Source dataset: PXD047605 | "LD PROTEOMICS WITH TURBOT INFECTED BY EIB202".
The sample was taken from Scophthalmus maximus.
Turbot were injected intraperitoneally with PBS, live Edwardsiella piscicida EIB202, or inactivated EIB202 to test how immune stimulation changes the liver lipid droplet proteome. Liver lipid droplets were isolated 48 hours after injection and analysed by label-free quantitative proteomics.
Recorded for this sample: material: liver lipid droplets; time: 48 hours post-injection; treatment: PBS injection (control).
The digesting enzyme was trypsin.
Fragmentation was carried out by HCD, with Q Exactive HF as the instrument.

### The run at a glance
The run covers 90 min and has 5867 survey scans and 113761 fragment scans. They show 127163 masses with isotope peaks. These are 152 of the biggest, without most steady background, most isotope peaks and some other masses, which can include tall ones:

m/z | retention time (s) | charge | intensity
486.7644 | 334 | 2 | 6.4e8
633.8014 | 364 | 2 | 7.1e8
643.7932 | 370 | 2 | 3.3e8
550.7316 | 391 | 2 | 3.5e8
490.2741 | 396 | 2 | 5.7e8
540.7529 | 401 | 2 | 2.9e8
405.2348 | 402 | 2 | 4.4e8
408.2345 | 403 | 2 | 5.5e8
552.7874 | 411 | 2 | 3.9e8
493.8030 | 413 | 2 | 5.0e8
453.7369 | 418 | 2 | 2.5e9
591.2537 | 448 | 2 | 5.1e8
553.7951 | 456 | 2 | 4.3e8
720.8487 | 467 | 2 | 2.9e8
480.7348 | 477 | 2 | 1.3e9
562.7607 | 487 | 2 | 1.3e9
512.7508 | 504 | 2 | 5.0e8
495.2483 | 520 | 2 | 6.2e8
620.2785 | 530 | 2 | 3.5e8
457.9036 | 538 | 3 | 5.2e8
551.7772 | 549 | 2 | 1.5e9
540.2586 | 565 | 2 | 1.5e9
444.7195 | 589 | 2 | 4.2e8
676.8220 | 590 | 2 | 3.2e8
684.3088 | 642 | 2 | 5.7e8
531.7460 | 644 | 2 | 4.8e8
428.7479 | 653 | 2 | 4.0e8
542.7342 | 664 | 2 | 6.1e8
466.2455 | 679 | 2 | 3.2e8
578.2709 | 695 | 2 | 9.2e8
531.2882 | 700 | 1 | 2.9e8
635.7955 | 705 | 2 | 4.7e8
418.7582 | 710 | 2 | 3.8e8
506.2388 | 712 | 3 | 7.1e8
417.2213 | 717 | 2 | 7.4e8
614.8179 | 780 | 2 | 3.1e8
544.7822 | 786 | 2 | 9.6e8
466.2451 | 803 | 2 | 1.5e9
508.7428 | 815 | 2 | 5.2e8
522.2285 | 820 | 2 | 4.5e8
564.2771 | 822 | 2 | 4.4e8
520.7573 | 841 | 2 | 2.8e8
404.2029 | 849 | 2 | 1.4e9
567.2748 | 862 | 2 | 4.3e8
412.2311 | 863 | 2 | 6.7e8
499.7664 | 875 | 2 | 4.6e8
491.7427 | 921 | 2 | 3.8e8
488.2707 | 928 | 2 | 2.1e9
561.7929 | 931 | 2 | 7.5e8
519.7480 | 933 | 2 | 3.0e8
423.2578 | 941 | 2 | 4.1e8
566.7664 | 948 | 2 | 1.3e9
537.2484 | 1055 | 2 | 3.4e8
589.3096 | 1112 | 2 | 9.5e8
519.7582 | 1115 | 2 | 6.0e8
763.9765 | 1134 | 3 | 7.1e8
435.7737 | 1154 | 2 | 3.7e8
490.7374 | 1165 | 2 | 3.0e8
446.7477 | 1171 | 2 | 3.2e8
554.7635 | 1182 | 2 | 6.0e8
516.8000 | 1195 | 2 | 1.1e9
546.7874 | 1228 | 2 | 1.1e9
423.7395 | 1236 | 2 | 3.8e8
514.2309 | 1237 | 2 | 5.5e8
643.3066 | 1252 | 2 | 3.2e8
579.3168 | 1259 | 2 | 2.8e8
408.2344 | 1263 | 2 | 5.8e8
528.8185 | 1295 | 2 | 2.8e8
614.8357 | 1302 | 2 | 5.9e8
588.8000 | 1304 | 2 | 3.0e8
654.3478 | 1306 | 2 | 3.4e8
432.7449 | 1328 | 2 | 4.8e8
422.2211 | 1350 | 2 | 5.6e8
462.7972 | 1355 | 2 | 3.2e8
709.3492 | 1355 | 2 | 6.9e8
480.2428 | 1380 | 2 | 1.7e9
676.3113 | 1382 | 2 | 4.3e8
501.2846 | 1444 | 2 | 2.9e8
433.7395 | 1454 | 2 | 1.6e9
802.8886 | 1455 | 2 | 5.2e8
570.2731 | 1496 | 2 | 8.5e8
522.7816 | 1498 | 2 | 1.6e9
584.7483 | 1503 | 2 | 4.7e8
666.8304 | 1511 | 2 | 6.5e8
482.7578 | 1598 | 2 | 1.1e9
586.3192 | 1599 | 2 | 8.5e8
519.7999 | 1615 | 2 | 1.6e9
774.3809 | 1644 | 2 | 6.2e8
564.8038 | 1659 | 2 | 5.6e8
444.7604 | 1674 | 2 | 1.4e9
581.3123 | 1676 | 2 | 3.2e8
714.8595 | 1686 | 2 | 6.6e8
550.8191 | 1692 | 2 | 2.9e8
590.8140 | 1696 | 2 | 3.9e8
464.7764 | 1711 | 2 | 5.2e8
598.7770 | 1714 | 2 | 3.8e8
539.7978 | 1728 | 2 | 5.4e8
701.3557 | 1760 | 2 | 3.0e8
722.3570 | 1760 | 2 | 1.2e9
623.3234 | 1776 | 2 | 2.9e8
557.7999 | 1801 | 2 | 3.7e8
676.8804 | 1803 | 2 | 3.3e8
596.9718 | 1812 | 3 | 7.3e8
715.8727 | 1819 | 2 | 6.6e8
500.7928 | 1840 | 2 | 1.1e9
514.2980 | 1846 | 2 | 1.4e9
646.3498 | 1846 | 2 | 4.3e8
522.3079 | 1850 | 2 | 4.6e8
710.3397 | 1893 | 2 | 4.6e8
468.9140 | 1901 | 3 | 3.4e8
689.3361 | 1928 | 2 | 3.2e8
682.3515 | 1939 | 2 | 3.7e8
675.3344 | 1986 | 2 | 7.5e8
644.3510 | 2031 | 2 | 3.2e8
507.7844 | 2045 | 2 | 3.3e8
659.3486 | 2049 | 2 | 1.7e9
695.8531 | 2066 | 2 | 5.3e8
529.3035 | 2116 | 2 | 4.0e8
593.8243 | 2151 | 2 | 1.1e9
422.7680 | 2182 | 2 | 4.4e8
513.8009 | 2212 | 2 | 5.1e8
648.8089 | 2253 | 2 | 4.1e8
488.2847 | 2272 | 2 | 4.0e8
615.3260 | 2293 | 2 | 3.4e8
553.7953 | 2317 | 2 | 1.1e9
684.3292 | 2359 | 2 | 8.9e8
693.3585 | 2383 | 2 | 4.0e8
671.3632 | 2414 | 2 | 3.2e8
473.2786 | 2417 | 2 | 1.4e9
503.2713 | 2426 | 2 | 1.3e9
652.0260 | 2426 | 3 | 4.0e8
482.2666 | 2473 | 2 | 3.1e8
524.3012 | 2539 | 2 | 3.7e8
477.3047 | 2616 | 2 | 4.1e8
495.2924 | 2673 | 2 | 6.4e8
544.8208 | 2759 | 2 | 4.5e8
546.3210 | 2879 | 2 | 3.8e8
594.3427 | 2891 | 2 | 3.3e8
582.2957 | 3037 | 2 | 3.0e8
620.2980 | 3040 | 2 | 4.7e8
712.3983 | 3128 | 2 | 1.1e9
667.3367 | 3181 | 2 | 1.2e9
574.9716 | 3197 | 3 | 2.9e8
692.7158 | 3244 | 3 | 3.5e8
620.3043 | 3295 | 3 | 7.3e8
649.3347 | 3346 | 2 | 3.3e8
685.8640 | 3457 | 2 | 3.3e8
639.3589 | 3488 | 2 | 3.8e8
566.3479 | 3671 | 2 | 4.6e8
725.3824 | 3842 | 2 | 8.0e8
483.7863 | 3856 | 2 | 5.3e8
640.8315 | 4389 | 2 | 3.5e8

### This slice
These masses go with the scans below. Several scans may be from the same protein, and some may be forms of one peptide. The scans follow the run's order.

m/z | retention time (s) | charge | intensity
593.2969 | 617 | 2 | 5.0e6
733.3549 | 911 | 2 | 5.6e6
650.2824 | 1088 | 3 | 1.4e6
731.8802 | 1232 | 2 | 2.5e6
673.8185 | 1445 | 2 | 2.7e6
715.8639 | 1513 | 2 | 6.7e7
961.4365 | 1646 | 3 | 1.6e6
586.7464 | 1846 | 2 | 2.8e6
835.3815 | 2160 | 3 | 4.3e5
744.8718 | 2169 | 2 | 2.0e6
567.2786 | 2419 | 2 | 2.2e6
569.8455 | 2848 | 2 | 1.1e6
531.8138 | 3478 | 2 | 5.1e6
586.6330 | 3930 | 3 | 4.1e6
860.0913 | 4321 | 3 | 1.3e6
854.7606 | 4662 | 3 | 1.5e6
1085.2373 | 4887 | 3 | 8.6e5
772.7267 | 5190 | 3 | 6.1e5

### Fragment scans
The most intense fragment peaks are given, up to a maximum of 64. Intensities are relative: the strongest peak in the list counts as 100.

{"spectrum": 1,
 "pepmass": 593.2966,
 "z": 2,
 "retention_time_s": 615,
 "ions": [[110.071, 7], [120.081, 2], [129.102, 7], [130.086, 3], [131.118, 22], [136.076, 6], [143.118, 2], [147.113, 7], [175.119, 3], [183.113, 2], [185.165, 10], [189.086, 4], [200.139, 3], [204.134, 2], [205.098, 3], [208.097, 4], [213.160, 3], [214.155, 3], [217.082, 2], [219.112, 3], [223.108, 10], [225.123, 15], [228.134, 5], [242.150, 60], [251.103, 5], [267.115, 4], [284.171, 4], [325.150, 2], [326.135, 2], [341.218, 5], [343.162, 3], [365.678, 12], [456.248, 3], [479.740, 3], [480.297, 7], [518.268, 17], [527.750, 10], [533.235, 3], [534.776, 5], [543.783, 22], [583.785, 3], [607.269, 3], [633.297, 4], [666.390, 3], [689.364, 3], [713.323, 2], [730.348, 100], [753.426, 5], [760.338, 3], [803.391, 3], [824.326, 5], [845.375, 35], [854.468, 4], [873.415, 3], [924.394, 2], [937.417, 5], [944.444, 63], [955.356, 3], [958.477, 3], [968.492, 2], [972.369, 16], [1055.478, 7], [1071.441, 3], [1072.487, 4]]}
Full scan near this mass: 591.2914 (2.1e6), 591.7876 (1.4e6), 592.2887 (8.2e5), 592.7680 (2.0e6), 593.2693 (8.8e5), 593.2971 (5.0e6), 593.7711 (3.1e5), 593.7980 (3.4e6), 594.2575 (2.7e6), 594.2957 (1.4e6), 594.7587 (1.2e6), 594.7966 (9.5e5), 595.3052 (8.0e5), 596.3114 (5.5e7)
Best match: IQVDPDGNATR
Est. probability: 99%
From: Putative lipolysis-stimulated lipoprotein receptor isoform 3 (SMAX5B_003611, A0A2U9AXC0)
Peaks accounted for: 175.119 is y1; 200.139 is int(QV-CO); 214.155 is a2; 225.123 is b2-NH3; 228.134 is int(QV); 242.150 is b2; 341.218 is b3; 343.162 is int(QVD); 365.678 is y7++; 456.248 is b4; 518.268 is y5; 527.750 is y10-H2O++; 633.297 is y6; 713.323 is y7-NH3; 730.348 is y7; 845.375 is y8; 944.444 is y9; 1055.478 is y10-NH3

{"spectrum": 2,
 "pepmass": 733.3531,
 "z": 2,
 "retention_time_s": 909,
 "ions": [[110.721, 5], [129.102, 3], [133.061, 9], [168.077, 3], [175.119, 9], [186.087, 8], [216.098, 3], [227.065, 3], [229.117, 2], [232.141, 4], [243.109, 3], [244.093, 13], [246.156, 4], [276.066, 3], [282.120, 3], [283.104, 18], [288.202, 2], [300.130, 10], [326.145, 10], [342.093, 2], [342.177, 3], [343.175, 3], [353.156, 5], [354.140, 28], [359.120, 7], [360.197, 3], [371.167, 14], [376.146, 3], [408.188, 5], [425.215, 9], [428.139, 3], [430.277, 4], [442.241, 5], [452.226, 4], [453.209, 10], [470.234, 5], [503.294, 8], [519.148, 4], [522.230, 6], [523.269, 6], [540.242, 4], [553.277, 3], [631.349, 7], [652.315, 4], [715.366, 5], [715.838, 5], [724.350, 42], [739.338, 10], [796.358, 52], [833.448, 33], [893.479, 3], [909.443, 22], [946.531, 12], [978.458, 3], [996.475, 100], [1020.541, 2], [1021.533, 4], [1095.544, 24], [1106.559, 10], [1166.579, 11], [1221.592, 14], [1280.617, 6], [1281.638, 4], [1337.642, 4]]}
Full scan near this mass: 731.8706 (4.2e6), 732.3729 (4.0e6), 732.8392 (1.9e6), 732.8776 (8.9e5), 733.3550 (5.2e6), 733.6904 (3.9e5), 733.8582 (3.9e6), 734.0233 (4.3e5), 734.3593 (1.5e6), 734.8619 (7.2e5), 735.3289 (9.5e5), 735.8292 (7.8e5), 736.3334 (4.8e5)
Best match: QGNAVSLGSEYQGR
Est. probability: 99%
From: Putative lipolysis-stimulated lipoprotein receptor isoform 3 (SMAX5B_003611, A0A2U9AXC0)
Peaks accounted for: 168.077 is b2-H2O; 175.119 is y1; 186.087 is b2; 232.141 is y2; 243.109 is int(GNA); 282.120 is b3-H2O; 283.104 is b3-NH3; 300.130 is b3; 342.177 is int(GNAV); 343.175 is y3-NH3; 353.156 is b4-H2O; 354.140 is b4-NH3; 360.197 is y3; 371.167 is b4; 442.241 is a5; 452.226 is b5-H2O; 453.209 is b5-NH3; 470.234 is b5; 540.242 is b6-NH3; 724.350 is prec-H2O++; 739.338 is y6; 796.358 is y7; 909.443 is y8; 978.458 is y9-H2O; 996.475 is y9; 1095.544 is y10; 1166.579 is y11; 1280.617 is y12; 1337.642 is y13

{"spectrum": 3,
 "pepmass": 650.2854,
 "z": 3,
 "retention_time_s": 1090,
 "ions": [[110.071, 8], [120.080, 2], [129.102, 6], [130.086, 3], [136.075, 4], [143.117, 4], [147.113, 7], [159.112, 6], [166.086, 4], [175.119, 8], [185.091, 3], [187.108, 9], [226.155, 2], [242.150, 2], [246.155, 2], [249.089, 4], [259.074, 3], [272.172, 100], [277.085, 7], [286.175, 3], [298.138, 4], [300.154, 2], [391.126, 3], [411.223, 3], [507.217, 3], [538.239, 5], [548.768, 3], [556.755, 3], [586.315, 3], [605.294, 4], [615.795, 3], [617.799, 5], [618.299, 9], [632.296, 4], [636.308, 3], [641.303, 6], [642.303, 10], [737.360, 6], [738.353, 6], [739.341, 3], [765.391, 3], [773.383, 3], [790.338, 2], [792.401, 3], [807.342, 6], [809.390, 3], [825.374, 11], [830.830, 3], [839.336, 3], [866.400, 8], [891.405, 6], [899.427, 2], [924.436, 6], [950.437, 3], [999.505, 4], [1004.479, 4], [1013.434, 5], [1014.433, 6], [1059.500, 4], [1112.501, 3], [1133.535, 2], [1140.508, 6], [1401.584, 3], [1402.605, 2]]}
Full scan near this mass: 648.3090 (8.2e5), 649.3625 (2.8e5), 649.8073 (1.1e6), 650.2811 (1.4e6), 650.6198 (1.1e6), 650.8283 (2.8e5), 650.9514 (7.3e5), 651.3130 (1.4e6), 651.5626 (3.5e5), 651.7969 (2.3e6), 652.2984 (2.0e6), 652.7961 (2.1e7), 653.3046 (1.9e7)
Best match: M(ox)ENM(ox)SEVSSLHDGLDPR
Est. probability: 90%
From: Putative lipolysis-stimulated lipoprotein receptor isoform 3 (SMAX5B_003611, A0A2U9AXC0)
Peaks accounted for: 110.071 is H immonium; 175.119 is y1; 249.089 is a2; 259.074 is b2-H2O; 272.172 is y2; 277.085 is b2; 391.126 is b3; 548.768 is y10++; 809.390 is y7; 830.830 is b15-NH3++; 839.336 is b15++
Another precursor seems to contribute: SVVM(ox)ETFNEAR, 2+, precursor 649.81. Ions: 187.108 is b2; 246.155 is y2; 286.175 is b3; 636.308 is y5; 737.360 is y6; 866.400 is y7; 1013.434 is y8; 1112.501 is y9

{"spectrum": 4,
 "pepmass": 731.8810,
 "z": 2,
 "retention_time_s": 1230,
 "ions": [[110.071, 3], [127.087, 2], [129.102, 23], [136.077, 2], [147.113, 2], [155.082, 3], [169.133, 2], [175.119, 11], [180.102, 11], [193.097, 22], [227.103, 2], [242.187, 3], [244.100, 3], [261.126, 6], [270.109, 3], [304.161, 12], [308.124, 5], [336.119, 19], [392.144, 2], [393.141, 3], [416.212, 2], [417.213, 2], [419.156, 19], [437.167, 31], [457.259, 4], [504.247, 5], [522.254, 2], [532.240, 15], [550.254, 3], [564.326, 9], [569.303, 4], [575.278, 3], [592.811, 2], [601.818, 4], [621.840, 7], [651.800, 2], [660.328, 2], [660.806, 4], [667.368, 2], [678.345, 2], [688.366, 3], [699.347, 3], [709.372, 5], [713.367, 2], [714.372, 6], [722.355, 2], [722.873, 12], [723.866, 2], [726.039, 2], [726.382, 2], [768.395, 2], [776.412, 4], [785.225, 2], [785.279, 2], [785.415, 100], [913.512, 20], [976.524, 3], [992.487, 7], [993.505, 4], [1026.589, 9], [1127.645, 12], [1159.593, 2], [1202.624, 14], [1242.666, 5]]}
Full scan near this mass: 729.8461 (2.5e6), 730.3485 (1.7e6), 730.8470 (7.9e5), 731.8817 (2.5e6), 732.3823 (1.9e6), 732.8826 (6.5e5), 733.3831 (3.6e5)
Best match: LM(ox)PETVAAGTVETK
Est. probability: 30%
Other possibilities: other, 70%
From: Mitochondrial glutamate carrier 1 (slc25a22a, A0A8D3BRL4), if the peptide is right
Peaks accounted for: 129.102 is y1-H2O; 147.113 is y1; 261.126 is b2; 592.811 is y12-H2O++; 601.818 is y12++; 722.873 is prec-H2O++; 776.412 is y8; 976.524 is y10; 1202.624 is y12

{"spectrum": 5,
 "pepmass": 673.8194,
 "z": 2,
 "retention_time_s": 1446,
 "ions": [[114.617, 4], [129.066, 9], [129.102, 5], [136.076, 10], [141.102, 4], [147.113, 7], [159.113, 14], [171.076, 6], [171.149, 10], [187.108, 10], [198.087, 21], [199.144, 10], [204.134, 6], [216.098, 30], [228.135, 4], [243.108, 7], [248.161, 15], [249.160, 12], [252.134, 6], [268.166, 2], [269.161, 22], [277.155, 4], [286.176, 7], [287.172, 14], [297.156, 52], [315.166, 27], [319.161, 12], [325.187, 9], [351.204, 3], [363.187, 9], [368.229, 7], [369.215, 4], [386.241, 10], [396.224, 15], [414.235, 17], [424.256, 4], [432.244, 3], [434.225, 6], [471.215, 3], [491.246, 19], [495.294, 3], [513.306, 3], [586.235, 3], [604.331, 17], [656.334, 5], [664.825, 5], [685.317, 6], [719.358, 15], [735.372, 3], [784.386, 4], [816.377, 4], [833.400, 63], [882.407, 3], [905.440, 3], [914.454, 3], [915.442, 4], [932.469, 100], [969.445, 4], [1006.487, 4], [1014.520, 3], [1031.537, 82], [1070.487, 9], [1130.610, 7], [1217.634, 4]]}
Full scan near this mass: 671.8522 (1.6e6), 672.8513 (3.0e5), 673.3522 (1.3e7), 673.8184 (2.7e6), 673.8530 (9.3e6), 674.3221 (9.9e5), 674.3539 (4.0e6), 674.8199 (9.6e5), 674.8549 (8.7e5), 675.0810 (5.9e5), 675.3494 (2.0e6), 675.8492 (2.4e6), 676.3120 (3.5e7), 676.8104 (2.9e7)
Best match: LYTSM(ox)SDC(cam)LIK
Est. probability: 90%
From: Mitochondrial glutamate carrier 1 (slc25a22a, A0A8D3BRL4)
Peaks accounted for: 129.102 is y1-H2O; 136.076 is Y immonium; 147.113 is y1; 249.160 is a2; 277.155 is b2; 735.372 is y6; 882.407 is y7; 905.440 is y8-CH4SO; 969.445 is y8; 1006.487 is y9-CH4SO; 1070.487 is y9
Another precursor seems to contribute: GASVVVNDLGADTK, 2+, precursor 673.35. Ions: 129.066 is b2; 216.098 is b3; 248.161 is y2; 315.166 is b4; 363.187 is y3; 414.235 is b5; 434.225 is y4; 491.246 is y5; 513.306 is b6; 604.331 is y6; 719.358 is y7; 833.400 is y8; 932.469 is y9; 1031.537 is y10; 1130.610 is y11; 1217.634 is y12

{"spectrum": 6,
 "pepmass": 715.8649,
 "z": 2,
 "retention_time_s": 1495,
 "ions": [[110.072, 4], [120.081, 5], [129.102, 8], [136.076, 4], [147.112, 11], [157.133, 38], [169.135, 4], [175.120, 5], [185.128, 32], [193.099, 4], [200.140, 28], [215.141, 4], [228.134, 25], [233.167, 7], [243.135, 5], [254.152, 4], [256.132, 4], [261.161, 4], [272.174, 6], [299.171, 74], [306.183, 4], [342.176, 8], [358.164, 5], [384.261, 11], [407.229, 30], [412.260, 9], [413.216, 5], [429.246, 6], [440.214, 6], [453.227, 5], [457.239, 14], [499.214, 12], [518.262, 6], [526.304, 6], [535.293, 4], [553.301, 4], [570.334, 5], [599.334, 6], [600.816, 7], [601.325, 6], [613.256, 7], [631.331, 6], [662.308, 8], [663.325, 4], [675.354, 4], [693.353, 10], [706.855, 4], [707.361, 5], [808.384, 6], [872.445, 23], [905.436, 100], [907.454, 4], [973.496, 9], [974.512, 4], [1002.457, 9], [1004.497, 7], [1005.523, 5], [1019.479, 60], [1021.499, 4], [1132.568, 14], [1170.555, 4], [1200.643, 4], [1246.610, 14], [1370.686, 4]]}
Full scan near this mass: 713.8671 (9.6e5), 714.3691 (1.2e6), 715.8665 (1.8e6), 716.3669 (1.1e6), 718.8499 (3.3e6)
Best match: AININPDSAQPYK
Est. probability: 99%
From: Putative hsc70-interacting protein (st13, A0A2U9CR09)
Peaks accounted for: 129.102 is y1-H2O; 136.076 is Y immonium; 147.112 is y1; 157.133 is a2; 185.128 is b2; 200.140 is int(IN-CO); 228.134 is int(IN); 299.171 is b3; 342.176 is int(NIN); 384.261 is a4; 407.229 is y3; 412.260 is b4; 440.214 is int(INPD); 453.227 is y8++; 499.214 is int(PDSAQ); 518.262 is y4-NH3; 526.304 is b5; 535.293 is y4; 675.354 is y6-H2O; 693.353 is y6; 706.855 is prec-H2O++; 707.361 is prec-NH3++; 808.384 is y7; 905.436 is y8; 1002.457 is y9-NH3; 1019.479 is y9; 1132.568 is y10; 1246.610 is y11
Another precursor seems to contribute: IEDVTPIPSDSTR, 2+, precursor 715.36. Ions: 175.120 is y1; 243.135 is b2; 358.164 is b3; 662.308 is y6; 872.445 is y8; 973.496 is y9

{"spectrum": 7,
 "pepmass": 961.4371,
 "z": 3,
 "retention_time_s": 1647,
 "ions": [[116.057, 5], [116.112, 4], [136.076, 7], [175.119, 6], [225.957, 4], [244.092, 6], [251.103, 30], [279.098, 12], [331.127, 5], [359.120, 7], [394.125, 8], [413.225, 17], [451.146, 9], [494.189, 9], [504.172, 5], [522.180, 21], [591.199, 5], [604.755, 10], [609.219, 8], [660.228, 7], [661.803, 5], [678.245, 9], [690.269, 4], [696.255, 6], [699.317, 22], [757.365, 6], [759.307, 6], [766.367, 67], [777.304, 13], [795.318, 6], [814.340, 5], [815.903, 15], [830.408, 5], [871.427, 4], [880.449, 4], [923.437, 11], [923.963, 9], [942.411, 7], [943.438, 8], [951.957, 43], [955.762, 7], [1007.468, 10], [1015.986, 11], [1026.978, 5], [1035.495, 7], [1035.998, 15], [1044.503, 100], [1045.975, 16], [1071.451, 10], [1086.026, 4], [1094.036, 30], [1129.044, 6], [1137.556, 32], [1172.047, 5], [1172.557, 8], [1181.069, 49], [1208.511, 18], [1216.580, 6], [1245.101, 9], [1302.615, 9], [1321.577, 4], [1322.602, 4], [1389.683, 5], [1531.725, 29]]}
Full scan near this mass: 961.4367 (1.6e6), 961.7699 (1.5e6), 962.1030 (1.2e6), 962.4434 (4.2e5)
Best match: DYDGASSVGQGSQVPLLHEQDGGGDHTR
Est. probability: 99%
From: Putative lipolysis-stimulated lipoprotein receptor isoform 3 (SMAX5B_003611, A0A2U9AXC0)
Peaks accounted for: 136.076 is Y immonium; 175.119 is y1; 244.092 is int(QD); 251.103 is a2; 279.098 is b2; 331.127 is int(DGAS); 394.125 is b3; 413.225 is y3; 451.146 is b4; 494.189 is a5; 504.172 is b5-H2O; 522.180 is b5; 591.199 is b6-H2O; 604.755 is y11++; 609.219 is b6; 678.245 is b7-H2O; 696.255 is b7; 699.317 is y7; 757.365 is y14-H2O++; 766.367 is y14++; 777.304 is b8-H2O; 795.318 is b8; 814.340 is y8; 815.903 is y15++; 871.427 is y16-NH3++; 923.437 is y17++; 942.411 is y9; 943.438 is y18-NH3++; 951.957 is y18++; 955.762 is prec-NH3+++; 1007.468 is y19-NH3++; 1015.986 is y19++; 1035.495 is y20-H2O++; 1035.998 is y20-NH3++; 1044.503 is y20++; 1071.451 is y10; 1094.036 is y21++; 1129.044 is y22-NH3++; 1137.556 is y22++; 1172.047 is y23-H2O++; 1172.557 is y23-NH3++; 1181.069 is y23++; 1208.511 is y11; 1216.580 is y24++; 1245.101 is y25++; 1302.615 is y26++; 1321.577 is y12; 1531.725 is y14

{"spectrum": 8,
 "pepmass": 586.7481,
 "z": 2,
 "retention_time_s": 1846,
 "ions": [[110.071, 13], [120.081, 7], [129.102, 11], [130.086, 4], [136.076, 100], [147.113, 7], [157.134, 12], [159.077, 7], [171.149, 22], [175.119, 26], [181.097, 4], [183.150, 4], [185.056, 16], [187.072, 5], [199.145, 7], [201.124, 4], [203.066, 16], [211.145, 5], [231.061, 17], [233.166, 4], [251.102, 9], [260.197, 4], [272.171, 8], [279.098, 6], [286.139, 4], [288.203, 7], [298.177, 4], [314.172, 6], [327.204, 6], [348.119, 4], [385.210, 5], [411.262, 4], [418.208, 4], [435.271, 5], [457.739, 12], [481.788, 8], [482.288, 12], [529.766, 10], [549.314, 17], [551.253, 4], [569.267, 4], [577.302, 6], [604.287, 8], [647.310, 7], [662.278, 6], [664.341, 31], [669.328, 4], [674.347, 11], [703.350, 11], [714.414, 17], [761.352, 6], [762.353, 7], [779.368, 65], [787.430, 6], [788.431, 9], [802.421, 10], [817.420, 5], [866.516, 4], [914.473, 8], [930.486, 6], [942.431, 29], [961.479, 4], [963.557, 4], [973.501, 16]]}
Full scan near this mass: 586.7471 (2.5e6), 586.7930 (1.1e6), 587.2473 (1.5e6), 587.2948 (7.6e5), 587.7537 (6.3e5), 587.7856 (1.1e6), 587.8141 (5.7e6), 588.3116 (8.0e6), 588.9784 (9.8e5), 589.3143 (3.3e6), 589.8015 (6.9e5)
Best match: DDYDDNFLR
Est. probability: 99%
From: Putative lipolysis-stimulated lipoprotein receptor isoform 3 (SMAX5B_003611, A0A2U9AXC0)
Peaks accounted for: 120.081 is F immonium; 136.076 is Y immonium; 175.119 is y1; 203.066 is a2; 231.061 is b2; 251.102 is int(DY-CO); 279.098 is int(DY); 288.203 is y2; 435.271 is y3; 549.314 is y4; 647.310 is y5-NH3; 664.341 is y5; 761.352 is y6-H2O; 779.368 is y6; 942.431 is y7
Another precursor seems to contribute: VVDALGNAIDGK, 2+, precursor 586.32. Ions: 147.113 is y1; 199.145 is b2; 314.172 is b3; 385.210 is b4; 674.347 is y7; 787.430 is y8; 973.501 is y10

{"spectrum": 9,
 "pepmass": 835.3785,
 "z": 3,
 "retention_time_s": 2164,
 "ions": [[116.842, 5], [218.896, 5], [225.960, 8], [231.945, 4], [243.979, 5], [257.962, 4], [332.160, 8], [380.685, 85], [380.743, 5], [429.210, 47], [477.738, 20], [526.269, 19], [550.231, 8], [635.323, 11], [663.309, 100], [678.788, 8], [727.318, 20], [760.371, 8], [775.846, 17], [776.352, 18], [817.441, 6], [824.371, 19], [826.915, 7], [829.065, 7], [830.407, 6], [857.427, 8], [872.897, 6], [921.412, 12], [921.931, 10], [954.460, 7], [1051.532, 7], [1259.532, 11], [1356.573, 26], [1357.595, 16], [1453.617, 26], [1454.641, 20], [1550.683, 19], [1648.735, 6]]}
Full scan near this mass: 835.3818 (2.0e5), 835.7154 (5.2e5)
Best match: RDDYLPPPPPPPYSEDESMSSK
Est. probability: 90%
From: Putative lipolysis-stimulated lipoprotein receptor isoform 3 (SMAX5B_003611, A0A2U9AXC0)
Peaks accounted for: 332.160 is b5++; 380.685 is b6++; 429.210 is b7++; 477.738 is b8++; 526.269 is b9++; 550.231 is b4; 635.323 is a5; 663.309 is b5; 678.788 is y12++; 727.318 is y13++; 760.371 is b6; 775.846 is y14++; 776.352 is y14++ isotope; 824.371 is y15++; 857.427 is b7; 872.897 is y16++; 921.412 is y17++; 954.460 is b8; 1051.532 is b9; 1259.532 is y11; 1356.573 is y12; 1453.617 is y13; 1550.683 is y14

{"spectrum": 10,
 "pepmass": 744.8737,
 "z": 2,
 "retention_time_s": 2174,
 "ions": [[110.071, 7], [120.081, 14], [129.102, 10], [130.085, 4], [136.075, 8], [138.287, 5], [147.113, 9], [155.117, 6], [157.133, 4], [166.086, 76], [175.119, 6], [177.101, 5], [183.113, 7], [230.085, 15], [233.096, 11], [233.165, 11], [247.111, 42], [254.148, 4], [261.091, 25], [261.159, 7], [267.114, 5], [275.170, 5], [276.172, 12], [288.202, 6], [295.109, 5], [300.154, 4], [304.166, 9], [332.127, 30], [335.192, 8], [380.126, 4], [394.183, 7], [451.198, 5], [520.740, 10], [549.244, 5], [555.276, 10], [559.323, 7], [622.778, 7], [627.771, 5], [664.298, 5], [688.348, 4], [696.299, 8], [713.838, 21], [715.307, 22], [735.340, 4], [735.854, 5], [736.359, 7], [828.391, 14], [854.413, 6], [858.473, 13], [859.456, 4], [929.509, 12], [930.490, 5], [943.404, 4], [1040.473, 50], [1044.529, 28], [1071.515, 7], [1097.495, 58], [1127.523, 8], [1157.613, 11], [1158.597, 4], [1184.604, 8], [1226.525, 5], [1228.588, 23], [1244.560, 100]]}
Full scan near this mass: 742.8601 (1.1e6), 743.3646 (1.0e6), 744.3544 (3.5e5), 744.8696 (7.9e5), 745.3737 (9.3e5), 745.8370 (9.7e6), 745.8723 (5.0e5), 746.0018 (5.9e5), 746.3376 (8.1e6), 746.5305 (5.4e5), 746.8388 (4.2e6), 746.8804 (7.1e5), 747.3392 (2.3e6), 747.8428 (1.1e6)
Best match: MEAIDALGEGNLQK
Est. probability: 99%
From: Putative hsc70-interacting protein (st13, A0A2U9CR09)
Peaks accounted for: 129.102 is y1-H2O; 130.085 is y1-NH3; 147.113 is y1; 233.096 is a2; 261.091 is b2; 275.170 is y2; 332.127 is b3; 559.323 is y5; 735.854 is prec-H2O++; 736.359 is prec-NH3++; 858.473 is y8; 929.509 is y9; 1044.529 is y10; 1157.613 is y11

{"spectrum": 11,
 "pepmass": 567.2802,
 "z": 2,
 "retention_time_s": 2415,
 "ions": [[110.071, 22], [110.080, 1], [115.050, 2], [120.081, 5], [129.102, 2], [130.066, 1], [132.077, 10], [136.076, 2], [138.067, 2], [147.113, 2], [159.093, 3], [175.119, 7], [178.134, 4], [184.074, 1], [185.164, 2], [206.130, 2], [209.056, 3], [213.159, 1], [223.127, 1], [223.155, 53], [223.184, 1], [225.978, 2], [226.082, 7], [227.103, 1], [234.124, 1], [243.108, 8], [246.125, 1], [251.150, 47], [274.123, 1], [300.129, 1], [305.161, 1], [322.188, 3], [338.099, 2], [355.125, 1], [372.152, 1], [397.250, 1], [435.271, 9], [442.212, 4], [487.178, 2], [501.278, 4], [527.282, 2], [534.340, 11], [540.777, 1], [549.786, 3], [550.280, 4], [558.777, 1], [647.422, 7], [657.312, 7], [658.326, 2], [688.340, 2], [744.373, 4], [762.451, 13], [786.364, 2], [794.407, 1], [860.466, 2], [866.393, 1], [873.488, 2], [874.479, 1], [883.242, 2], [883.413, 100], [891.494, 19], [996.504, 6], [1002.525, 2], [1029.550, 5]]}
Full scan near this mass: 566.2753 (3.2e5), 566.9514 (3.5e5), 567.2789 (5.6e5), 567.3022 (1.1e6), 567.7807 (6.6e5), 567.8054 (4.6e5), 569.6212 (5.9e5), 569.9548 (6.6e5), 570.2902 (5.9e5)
Best match: HLPEMGFFR
Est. probability: 99%
From: Putative hsc70-interacting protein (st13, A0A2U9CR09)
Peaks accounted for: 110.071 is H immonium; 120.081 is F immonium; 175.119 is y1; 223.155 is a2; 227.103 is int(PE); 251.150 is b2; 305.161 is y2-NH3; 322.188 is y2; 442.212 is y7++; 558.777 is prec-NH3++; 657.312 is y5; 786.364 is y6; 866.393 is y7-NH3; 883.413 is y7; 996.504 is y8

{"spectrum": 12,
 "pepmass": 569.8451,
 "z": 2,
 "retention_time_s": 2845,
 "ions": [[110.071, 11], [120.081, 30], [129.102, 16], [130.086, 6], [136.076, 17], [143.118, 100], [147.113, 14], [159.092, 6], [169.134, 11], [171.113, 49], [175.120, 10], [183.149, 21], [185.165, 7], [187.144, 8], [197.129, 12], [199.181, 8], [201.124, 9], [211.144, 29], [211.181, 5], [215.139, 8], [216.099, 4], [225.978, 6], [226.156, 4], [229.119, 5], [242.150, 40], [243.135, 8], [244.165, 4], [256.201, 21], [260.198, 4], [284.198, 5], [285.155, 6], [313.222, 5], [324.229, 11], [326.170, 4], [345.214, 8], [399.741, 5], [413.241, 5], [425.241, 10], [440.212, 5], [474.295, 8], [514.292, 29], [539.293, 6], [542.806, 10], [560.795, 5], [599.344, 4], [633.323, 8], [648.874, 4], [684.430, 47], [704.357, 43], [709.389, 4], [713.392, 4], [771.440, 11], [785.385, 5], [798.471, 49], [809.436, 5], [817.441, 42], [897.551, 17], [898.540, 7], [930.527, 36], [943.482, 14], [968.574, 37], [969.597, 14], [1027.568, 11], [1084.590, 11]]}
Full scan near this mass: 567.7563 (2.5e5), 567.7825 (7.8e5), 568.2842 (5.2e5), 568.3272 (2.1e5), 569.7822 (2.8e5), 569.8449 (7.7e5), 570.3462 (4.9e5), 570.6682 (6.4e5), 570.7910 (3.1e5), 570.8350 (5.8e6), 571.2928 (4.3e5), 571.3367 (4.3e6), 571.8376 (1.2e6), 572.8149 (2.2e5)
Best match: AVAVNPIDVIK
Est. probability: 99%
From: Mitochondrial glutamate carrier 1 (slc25a22a, A0A8D3BRL4)
Peaks accounted for: 129.102 is y1-H2O; 130.086 is y1-NH3; 143.118 is a2; 147.113 is y1; 171.113 is b2; 242.150 is b3; 260.198 is y2; 285.155 is int(AVN); 326.170 is int(PID); 399.741 is y7++; 425.241 is int(PIDV); 440.212 is int(NPID); 474.295 is y4; 684.430 is y6; 798.471 is y7; 897.551 is y8; 968.574 is y9

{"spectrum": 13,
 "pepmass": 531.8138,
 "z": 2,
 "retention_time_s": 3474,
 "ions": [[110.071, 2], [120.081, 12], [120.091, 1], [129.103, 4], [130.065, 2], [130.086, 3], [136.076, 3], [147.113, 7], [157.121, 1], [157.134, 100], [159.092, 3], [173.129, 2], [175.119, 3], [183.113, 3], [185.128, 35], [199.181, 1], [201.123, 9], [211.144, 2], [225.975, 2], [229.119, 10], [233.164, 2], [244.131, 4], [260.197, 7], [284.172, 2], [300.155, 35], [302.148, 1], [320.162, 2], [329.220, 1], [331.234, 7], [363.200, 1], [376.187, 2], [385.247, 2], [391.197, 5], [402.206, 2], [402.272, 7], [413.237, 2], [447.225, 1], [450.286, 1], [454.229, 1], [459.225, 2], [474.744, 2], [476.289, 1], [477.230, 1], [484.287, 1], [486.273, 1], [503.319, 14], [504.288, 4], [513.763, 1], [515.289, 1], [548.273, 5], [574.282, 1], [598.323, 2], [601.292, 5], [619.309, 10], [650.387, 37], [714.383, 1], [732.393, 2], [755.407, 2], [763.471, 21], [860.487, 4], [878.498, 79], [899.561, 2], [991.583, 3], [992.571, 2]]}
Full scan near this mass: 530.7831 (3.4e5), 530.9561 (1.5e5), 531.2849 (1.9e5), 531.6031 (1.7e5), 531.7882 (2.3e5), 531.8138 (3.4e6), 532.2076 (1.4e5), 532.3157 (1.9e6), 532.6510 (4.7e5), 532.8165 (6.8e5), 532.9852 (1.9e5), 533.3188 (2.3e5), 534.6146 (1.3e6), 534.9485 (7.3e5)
Best match: ALDLFTAAIK
Est. probability: 99%
From: Putative hsc70-interacting protein (st13, A0A2U9CR09)
Peaks accounted for: 120.081 is F immonium; 129.103 is y1-H2O; 130.086 is y1-NH3; 147.113 is y1; 157.134 is a2; 185.128 is b2; 201.123 is int(LD-CO); 229.119 is int(LD); 244.131 is int(TAA); 260.197 is y2; 300.155 is b3; 302.148 is int(FTA-H2O); 320.162 is int(FTA); 331.234 is y3; 376.187 is int(DLF); 385.247 is y4-NH3; 391.197 is int(FTAA); 402.272 is y4; 413.237 is b4; 503.319 is y5; 650.387 is y6; 714.383 is b7-H2O; 732.393 is b7; 763.471 is y7; 860.487 is y8-H2O; 878.498 is y8; 991.583 is y9

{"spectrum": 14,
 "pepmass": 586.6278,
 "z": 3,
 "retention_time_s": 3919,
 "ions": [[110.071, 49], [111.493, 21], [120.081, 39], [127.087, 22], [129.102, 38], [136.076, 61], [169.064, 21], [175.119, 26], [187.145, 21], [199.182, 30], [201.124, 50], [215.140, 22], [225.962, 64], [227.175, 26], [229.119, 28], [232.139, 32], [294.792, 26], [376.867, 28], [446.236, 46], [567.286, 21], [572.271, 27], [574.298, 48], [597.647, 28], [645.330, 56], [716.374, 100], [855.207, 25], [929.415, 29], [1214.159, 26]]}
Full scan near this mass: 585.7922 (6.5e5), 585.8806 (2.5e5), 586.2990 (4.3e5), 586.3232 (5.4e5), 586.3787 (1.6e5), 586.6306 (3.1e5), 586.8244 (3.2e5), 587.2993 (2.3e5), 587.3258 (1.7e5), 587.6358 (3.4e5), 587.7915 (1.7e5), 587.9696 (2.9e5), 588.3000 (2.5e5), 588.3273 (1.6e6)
Best match: NESQLLEDIAAQVDGR
Est. probability: 99%
From: EKC/KEOPS complex subunit TPRKB (tprkb, A0A8D3DT51)
Peaks accounted for: 175.119 is y1; 232.139 is y2; 446.236 is y4; 572.271 is b5; 574.298 is y5; 645.330 is y6; 716.374 is y7; 929.415 is b8

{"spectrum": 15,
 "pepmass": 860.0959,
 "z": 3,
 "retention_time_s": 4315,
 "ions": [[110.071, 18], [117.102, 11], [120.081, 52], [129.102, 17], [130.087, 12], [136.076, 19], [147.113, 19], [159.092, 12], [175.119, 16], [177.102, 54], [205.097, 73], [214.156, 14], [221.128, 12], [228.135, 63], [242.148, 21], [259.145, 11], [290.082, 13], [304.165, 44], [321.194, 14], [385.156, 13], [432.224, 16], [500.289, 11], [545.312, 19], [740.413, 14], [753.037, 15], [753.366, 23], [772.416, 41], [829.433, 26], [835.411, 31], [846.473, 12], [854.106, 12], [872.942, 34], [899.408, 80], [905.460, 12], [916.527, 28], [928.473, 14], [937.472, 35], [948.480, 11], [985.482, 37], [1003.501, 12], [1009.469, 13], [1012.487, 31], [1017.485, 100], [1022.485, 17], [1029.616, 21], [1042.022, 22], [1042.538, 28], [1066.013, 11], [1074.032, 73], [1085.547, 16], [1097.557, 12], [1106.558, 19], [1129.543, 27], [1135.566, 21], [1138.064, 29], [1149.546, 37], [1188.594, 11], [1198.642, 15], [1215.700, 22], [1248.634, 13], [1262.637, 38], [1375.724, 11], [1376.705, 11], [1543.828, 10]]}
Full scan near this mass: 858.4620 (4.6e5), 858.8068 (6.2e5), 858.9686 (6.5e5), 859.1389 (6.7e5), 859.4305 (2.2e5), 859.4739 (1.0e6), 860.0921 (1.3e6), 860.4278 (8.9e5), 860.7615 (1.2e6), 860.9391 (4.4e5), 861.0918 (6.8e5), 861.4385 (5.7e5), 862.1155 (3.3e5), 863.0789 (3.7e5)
Best match: GFVQLC(cam)ESNPAILHLPEM(ox)GFFR
Est. probability: 90%
From: Putative hsc70-interacting protein (st13, A0A2U9CR09)
Peaks accounted for: 110.071 is H immonium; 120.081 is F immonium; 175.119 is y1; 177.102 is a2; 205.097 is b2; 214.156 is int(QL-CO); 228.135 is int(VQ); 242.148 is int(QL); 290.082 is int(C(cam)E); 304.165 is b3; 432.224 is b4; 545.312 is b5; 740.413 is y13-CH4SO++; 772.416 is y13++; 829.433 is y14++; 835.411 is y7-CH4SO; 872.942 is y15++; 899.408 is y7; 928.473 is y16-H2O++; 937.472 is y16++; 985.482 is y17-CH4SO++; 1012.487 is y8; 1017.485 is y17++; 1042.022 is y18-CH4SO++; 1074.032 is y18++; 1129.543 is y19-NH3++; 1138.064 is y19++; 1149.546 is y9; 1198.642 is y10-CH4SO; 1262.637 is y10; 1375.724 is y11; 1543.828 is y13

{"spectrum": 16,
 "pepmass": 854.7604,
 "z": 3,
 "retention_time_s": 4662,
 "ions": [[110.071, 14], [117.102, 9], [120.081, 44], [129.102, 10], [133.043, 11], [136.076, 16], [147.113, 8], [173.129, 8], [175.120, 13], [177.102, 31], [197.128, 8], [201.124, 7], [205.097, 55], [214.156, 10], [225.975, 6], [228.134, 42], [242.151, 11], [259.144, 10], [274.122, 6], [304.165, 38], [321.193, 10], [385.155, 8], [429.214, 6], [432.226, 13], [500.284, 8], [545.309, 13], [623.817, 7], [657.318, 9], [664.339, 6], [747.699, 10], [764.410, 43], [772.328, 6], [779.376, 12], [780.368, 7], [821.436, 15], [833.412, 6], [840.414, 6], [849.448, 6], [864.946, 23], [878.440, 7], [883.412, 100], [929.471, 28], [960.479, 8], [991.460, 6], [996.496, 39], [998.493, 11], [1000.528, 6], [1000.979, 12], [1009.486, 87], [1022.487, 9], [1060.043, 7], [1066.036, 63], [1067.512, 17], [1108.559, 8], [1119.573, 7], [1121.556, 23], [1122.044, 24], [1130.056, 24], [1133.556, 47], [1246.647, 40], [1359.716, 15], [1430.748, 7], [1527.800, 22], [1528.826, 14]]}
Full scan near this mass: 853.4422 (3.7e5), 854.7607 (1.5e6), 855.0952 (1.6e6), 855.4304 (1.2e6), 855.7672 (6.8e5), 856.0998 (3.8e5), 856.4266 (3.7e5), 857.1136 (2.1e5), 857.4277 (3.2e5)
Against scan 15, the neutral mass is about 16.01 Da lighter. Recurring here: scan 15's b2, b3, b4, b5 and y1. Shifted by that mass: that scan's y7 to 883.412, y8 to 996.496, y9 to 1133.556, y10 to 1246.647, y11 to 1359.716.
Best match: GFVQLC(cam)ESNPAILHLPEMGFFR
Est. probability: 99%
From: Putative hsc70-interacting protein (st13, A0A2U9CR09)
Peaks accounted for: 110.071 is H immonium; 120.081 is F immonium; 133.043 is C(cam) immonium; 175.120 is y1; 177.102 is a2; 205.097 is b2; 214.156 is int(QL-CO); 228.134 is int(VQ); 242.151 is int(QL); 274.122 is int(LC(cam)); 304.165 is b3; 432.226 is b4; 545.309 is b5; 623.817 is y10++; 657.318 is y5; 764.410 is y13++; 821.436 is y14++; 864.946 is y15++; 883.412 is y7; 929.471 is y16++; 996.496 is y8; 1000.979 is y17-NH3++; 1009.486 is y17++; 1066.036 is y18++; 1121.556 is y19-NH3++; 1130.056 is y19++; 1133.556 is y9; 1246.647 is y10; 1359.716 is y11; 1430.748 is y12; 1527.800 is y13

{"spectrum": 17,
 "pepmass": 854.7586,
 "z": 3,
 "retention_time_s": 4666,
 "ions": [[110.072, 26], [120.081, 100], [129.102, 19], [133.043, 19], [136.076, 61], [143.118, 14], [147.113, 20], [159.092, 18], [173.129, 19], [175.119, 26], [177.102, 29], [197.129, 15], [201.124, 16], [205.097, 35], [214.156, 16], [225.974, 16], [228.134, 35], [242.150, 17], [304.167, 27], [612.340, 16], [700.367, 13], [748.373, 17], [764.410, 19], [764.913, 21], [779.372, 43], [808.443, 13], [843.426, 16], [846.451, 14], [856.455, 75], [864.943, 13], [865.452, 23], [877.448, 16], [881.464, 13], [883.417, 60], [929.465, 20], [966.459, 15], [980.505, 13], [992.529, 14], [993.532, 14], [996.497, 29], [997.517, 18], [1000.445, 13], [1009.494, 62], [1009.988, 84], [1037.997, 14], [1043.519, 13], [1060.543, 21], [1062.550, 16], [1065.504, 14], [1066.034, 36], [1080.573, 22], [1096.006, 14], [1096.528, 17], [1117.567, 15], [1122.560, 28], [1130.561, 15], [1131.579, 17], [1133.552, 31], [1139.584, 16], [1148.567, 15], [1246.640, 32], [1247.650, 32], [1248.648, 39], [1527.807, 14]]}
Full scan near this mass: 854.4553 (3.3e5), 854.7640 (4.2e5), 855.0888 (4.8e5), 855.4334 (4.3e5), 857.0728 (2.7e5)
The same precursor as scan 16 and at about the same time. Shared peaks include that scan's y9, y10, y13, y13++, y15++, y16++, y17++ and y18++.
Best match: GFVQLC(cam)ESNPAILHLPEMGFFR
Est. probability: 99%
From: Putative hsc70-interacting protein (st13, A0A2U9CR09)
Peaks accounted for: 110.072 is H immonium; 120.081 is F immonium; 133.043 is C(cam) immonium; 175.119 is y1; 177.102 is a2; 205.097 is b2; 214.156 is int(QL-CO); 228.134 is int(VQ); 242.150 is int(QL); 304.167 is b3; 764.410 is y13++; 764.913 is y13++ isotope; 864.943 is y15++; 883.417 is y7; 929.465 is y16++; 996.497 is y8; 1009.494 is y17++; 1009.988 is b18-H2O++; 1066.034 is y18++; 1133.552 is y9; 1246.640 is y10; 1247.650 is y10 isotope; 1248.648 is y10 2nd isotope; 1527.807 is y13

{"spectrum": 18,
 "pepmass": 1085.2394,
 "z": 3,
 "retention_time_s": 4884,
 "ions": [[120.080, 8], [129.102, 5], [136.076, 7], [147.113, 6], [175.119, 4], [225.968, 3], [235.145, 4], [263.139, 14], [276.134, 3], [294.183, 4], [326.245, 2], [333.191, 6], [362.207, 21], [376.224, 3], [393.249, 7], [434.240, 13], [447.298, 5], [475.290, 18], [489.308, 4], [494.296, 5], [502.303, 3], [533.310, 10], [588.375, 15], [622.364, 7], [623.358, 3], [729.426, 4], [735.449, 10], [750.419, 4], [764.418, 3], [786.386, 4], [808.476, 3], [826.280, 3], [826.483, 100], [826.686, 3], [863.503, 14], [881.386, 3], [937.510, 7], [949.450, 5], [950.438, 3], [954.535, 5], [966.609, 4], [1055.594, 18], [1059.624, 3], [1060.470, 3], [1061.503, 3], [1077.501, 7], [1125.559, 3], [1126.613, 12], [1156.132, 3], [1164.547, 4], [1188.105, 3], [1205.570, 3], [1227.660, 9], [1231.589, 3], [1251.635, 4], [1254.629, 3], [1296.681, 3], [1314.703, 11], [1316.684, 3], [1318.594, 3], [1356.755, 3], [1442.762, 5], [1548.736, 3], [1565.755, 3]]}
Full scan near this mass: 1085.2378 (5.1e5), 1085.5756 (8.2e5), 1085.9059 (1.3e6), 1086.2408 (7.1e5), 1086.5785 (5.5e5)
Best match: YVVILFQPVTLTC(cam)NYQSTATQPPVVTWK
Est. probability: 99%
From: Putative lipolysis-stimulated lipoprotein receptor isoform 3 (SMAX5B_003611, A0A2U9AXC0)
Peaks accounted for: 120.080 is F immonium; 129.102 is y1-H2O; 136.076 is Y immonium; 147.113 is y1; 235.145 is a2; 263.139 is b2; 276.134 is int(FQ); 294.183 is int(PPV); 326.245 is int(VIL); 333.191 is y2; 362.207 is b3; 393.249 is int(PPVV); 434.240 is y3; 447.298 is a4; 475.290 is b4; 494.296 is int(PPVVT); 502.303 is int(ILFQ); 533.310 is y4; 588.375 is b5; 729.426 is y6; 735.449 is b6; 808.476 is y7-H2O; 826.483 is y7; 863.503 is b7; 937.510 is y8-NH3; 954.535 is y8; 1055.594 is y9; 1059.624 is b9; 1126.613 is y10; 1227.660 is y11; 1251.635 is y22-NH3++; 1296.681 is y12-H2O; 1314.703 is y12; 1442.762 is y13

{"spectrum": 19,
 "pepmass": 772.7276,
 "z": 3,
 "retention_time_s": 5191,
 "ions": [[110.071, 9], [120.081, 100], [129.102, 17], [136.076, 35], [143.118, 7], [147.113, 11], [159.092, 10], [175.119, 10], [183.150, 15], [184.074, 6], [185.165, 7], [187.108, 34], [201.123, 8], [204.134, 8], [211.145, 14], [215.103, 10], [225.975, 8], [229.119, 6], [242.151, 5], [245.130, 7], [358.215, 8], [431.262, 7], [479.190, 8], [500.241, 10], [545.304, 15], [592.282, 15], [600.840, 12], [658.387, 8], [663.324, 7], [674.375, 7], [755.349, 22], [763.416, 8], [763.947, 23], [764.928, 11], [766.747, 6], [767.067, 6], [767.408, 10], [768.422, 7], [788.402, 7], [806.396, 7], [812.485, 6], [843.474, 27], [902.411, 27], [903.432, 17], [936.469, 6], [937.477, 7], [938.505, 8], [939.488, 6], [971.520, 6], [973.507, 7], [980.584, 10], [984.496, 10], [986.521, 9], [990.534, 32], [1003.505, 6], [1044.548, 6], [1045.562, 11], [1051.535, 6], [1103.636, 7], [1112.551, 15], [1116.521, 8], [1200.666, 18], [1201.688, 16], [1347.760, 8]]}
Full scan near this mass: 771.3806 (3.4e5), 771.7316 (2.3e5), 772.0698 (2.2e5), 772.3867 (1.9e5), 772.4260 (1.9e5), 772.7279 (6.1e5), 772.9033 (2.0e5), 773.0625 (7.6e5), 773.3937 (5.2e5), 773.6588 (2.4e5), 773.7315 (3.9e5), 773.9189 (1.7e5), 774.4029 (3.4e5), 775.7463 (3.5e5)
Best match: DVPFSM(ox)IYFPLFANLNNLGK
Est. probability: 99%
From: Mitochondrial glutamate carrier 1 (slc25a22a, A0A8D3BRL4)
Peaks accounted for: 120.081 is F immonium; 129.102 is y1-H2O; 136.076 is Y immonium; 147.113 is y1; 183.150 is int(PL-CO); 187.108 is a2; 204.134 is y2; 211.145 is int(PL); 215.103 is b2; 245.130 is int(PF); 358.215 is int(FPL); 431.262 is y4; 545.304 is y5; 592.282 is int(PFSM(ox)I); 600.840 is y11++; 658.387 is y6; 674.375 is y12++; 755.349 is int(PFSM(ox)IY); 767.067 is prec-NH3+++; 767.408 is prec-NH3+++ isotope; 843.474 is y8; 973.507 is y9-NH3; 990.534 is y9; 1051.535 is y18++; 1103.636 is y10; 1116.521 is b9; 1200.666 is y11; 1347.760 is y12

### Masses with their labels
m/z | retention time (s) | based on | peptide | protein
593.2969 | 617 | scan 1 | IQVDPDGNATR | Putative lipolysis-stimulated lipoprotein receptor isoform 3 (A0A2U9AXC0)
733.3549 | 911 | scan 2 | QGNAVSLGSEYQGR | Putative lipolysis-stimulated lipoprotein receptor isoform 3 (A0A2U9AXC0)
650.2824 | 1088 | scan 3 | M(ox)ENM(ox)SEVSSLHDGLDPR | Putative lipolysis-stimulated lipoprotein receptor isoform 3 (A0A2U9AXC0)
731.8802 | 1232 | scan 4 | LM(ox)PETVAAGTVETK (only a guess) | slc25a22a, if the peptide is right
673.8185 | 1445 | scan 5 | LYTSM(ox)SDC(cam)LIK | slc25a22a
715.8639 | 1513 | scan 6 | AININPDSAQPYK | st13
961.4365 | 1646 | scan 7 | DYDGASSVGQGSQVPLLHEQDGGGDHTR | Putative lipolysis-stimulated lipoprotein receptor isoform 3 (A0A2U9AXC0)
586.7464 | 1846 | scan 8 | DDYDDNFLR | Putative lipolysis-stimulated lipoprotein receptor isoform 3 (A0A2U9AXC0)
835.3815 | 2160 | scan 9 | RDDYLPPPPPPPYSEDESMSSK | Putative lipolysis-stimulated lipoprotein receptor isoform 3 (A0A2U9AXC0)
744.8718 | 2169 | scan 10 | MEAIDALGEGNLQK | st13
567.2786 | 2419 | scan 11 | HLPEMGFFR | st13
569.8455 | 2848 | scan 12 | AVAVNPIDVIK | slc25a22a
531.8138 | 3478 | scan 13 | ALDLFTAAIK | st13
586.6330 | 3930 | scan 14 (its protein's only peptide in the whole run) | NESQLLEDIAAQVDGR | tprkb (rests on one peptide)
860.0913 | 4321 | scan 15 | GFVQLC(cam)ESNPAILHLPEM(ox)GFFR | st13
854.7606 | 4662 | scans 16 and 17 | GFVQLC(cam)ESNPAILHLPEMGFFR | st13
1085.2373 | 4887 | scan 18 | YVVILFQPVTLTC(cam)NYQSTATQPPVVTWK | Putative lipolysis-stimulated lipoprotein receptor isoform 3 (A0A2U9AXC0)
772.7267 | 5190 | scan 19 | DVPFSM(ox)IYFPLFANLNNLGK | slc25a22a

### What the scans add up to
- Scans 1, 2, 3, 7, 8, 9 and 18: 7 peptides of Putative lipolysis-stimulated lipoprotein receptor isoform 3 (SMAX5B_003611, A0A2U9AXC0). These scans cover residues 389-416, 465-478, 635-662, 667-677, 700-716, 867-875 and 926-947 of its 982 residues.
- Scans 5, 12 and 19: 3 peptides of Mitochondrial glutamate carrier 1 (slc25a22a, A0A8D3BRL4). These scans cover residues 49-59, 190-209 and 233-243 of its 316 residues. Scan 4 may belong here too.
- Scans 6, 10, 11, 13, 15, 16 and 17: 5 peptides of Putative hsc70-interacting protein (st13, A0A2U9CR09). These scans cover residues 11-32, 127-150 and 182-194 of its 361 residues.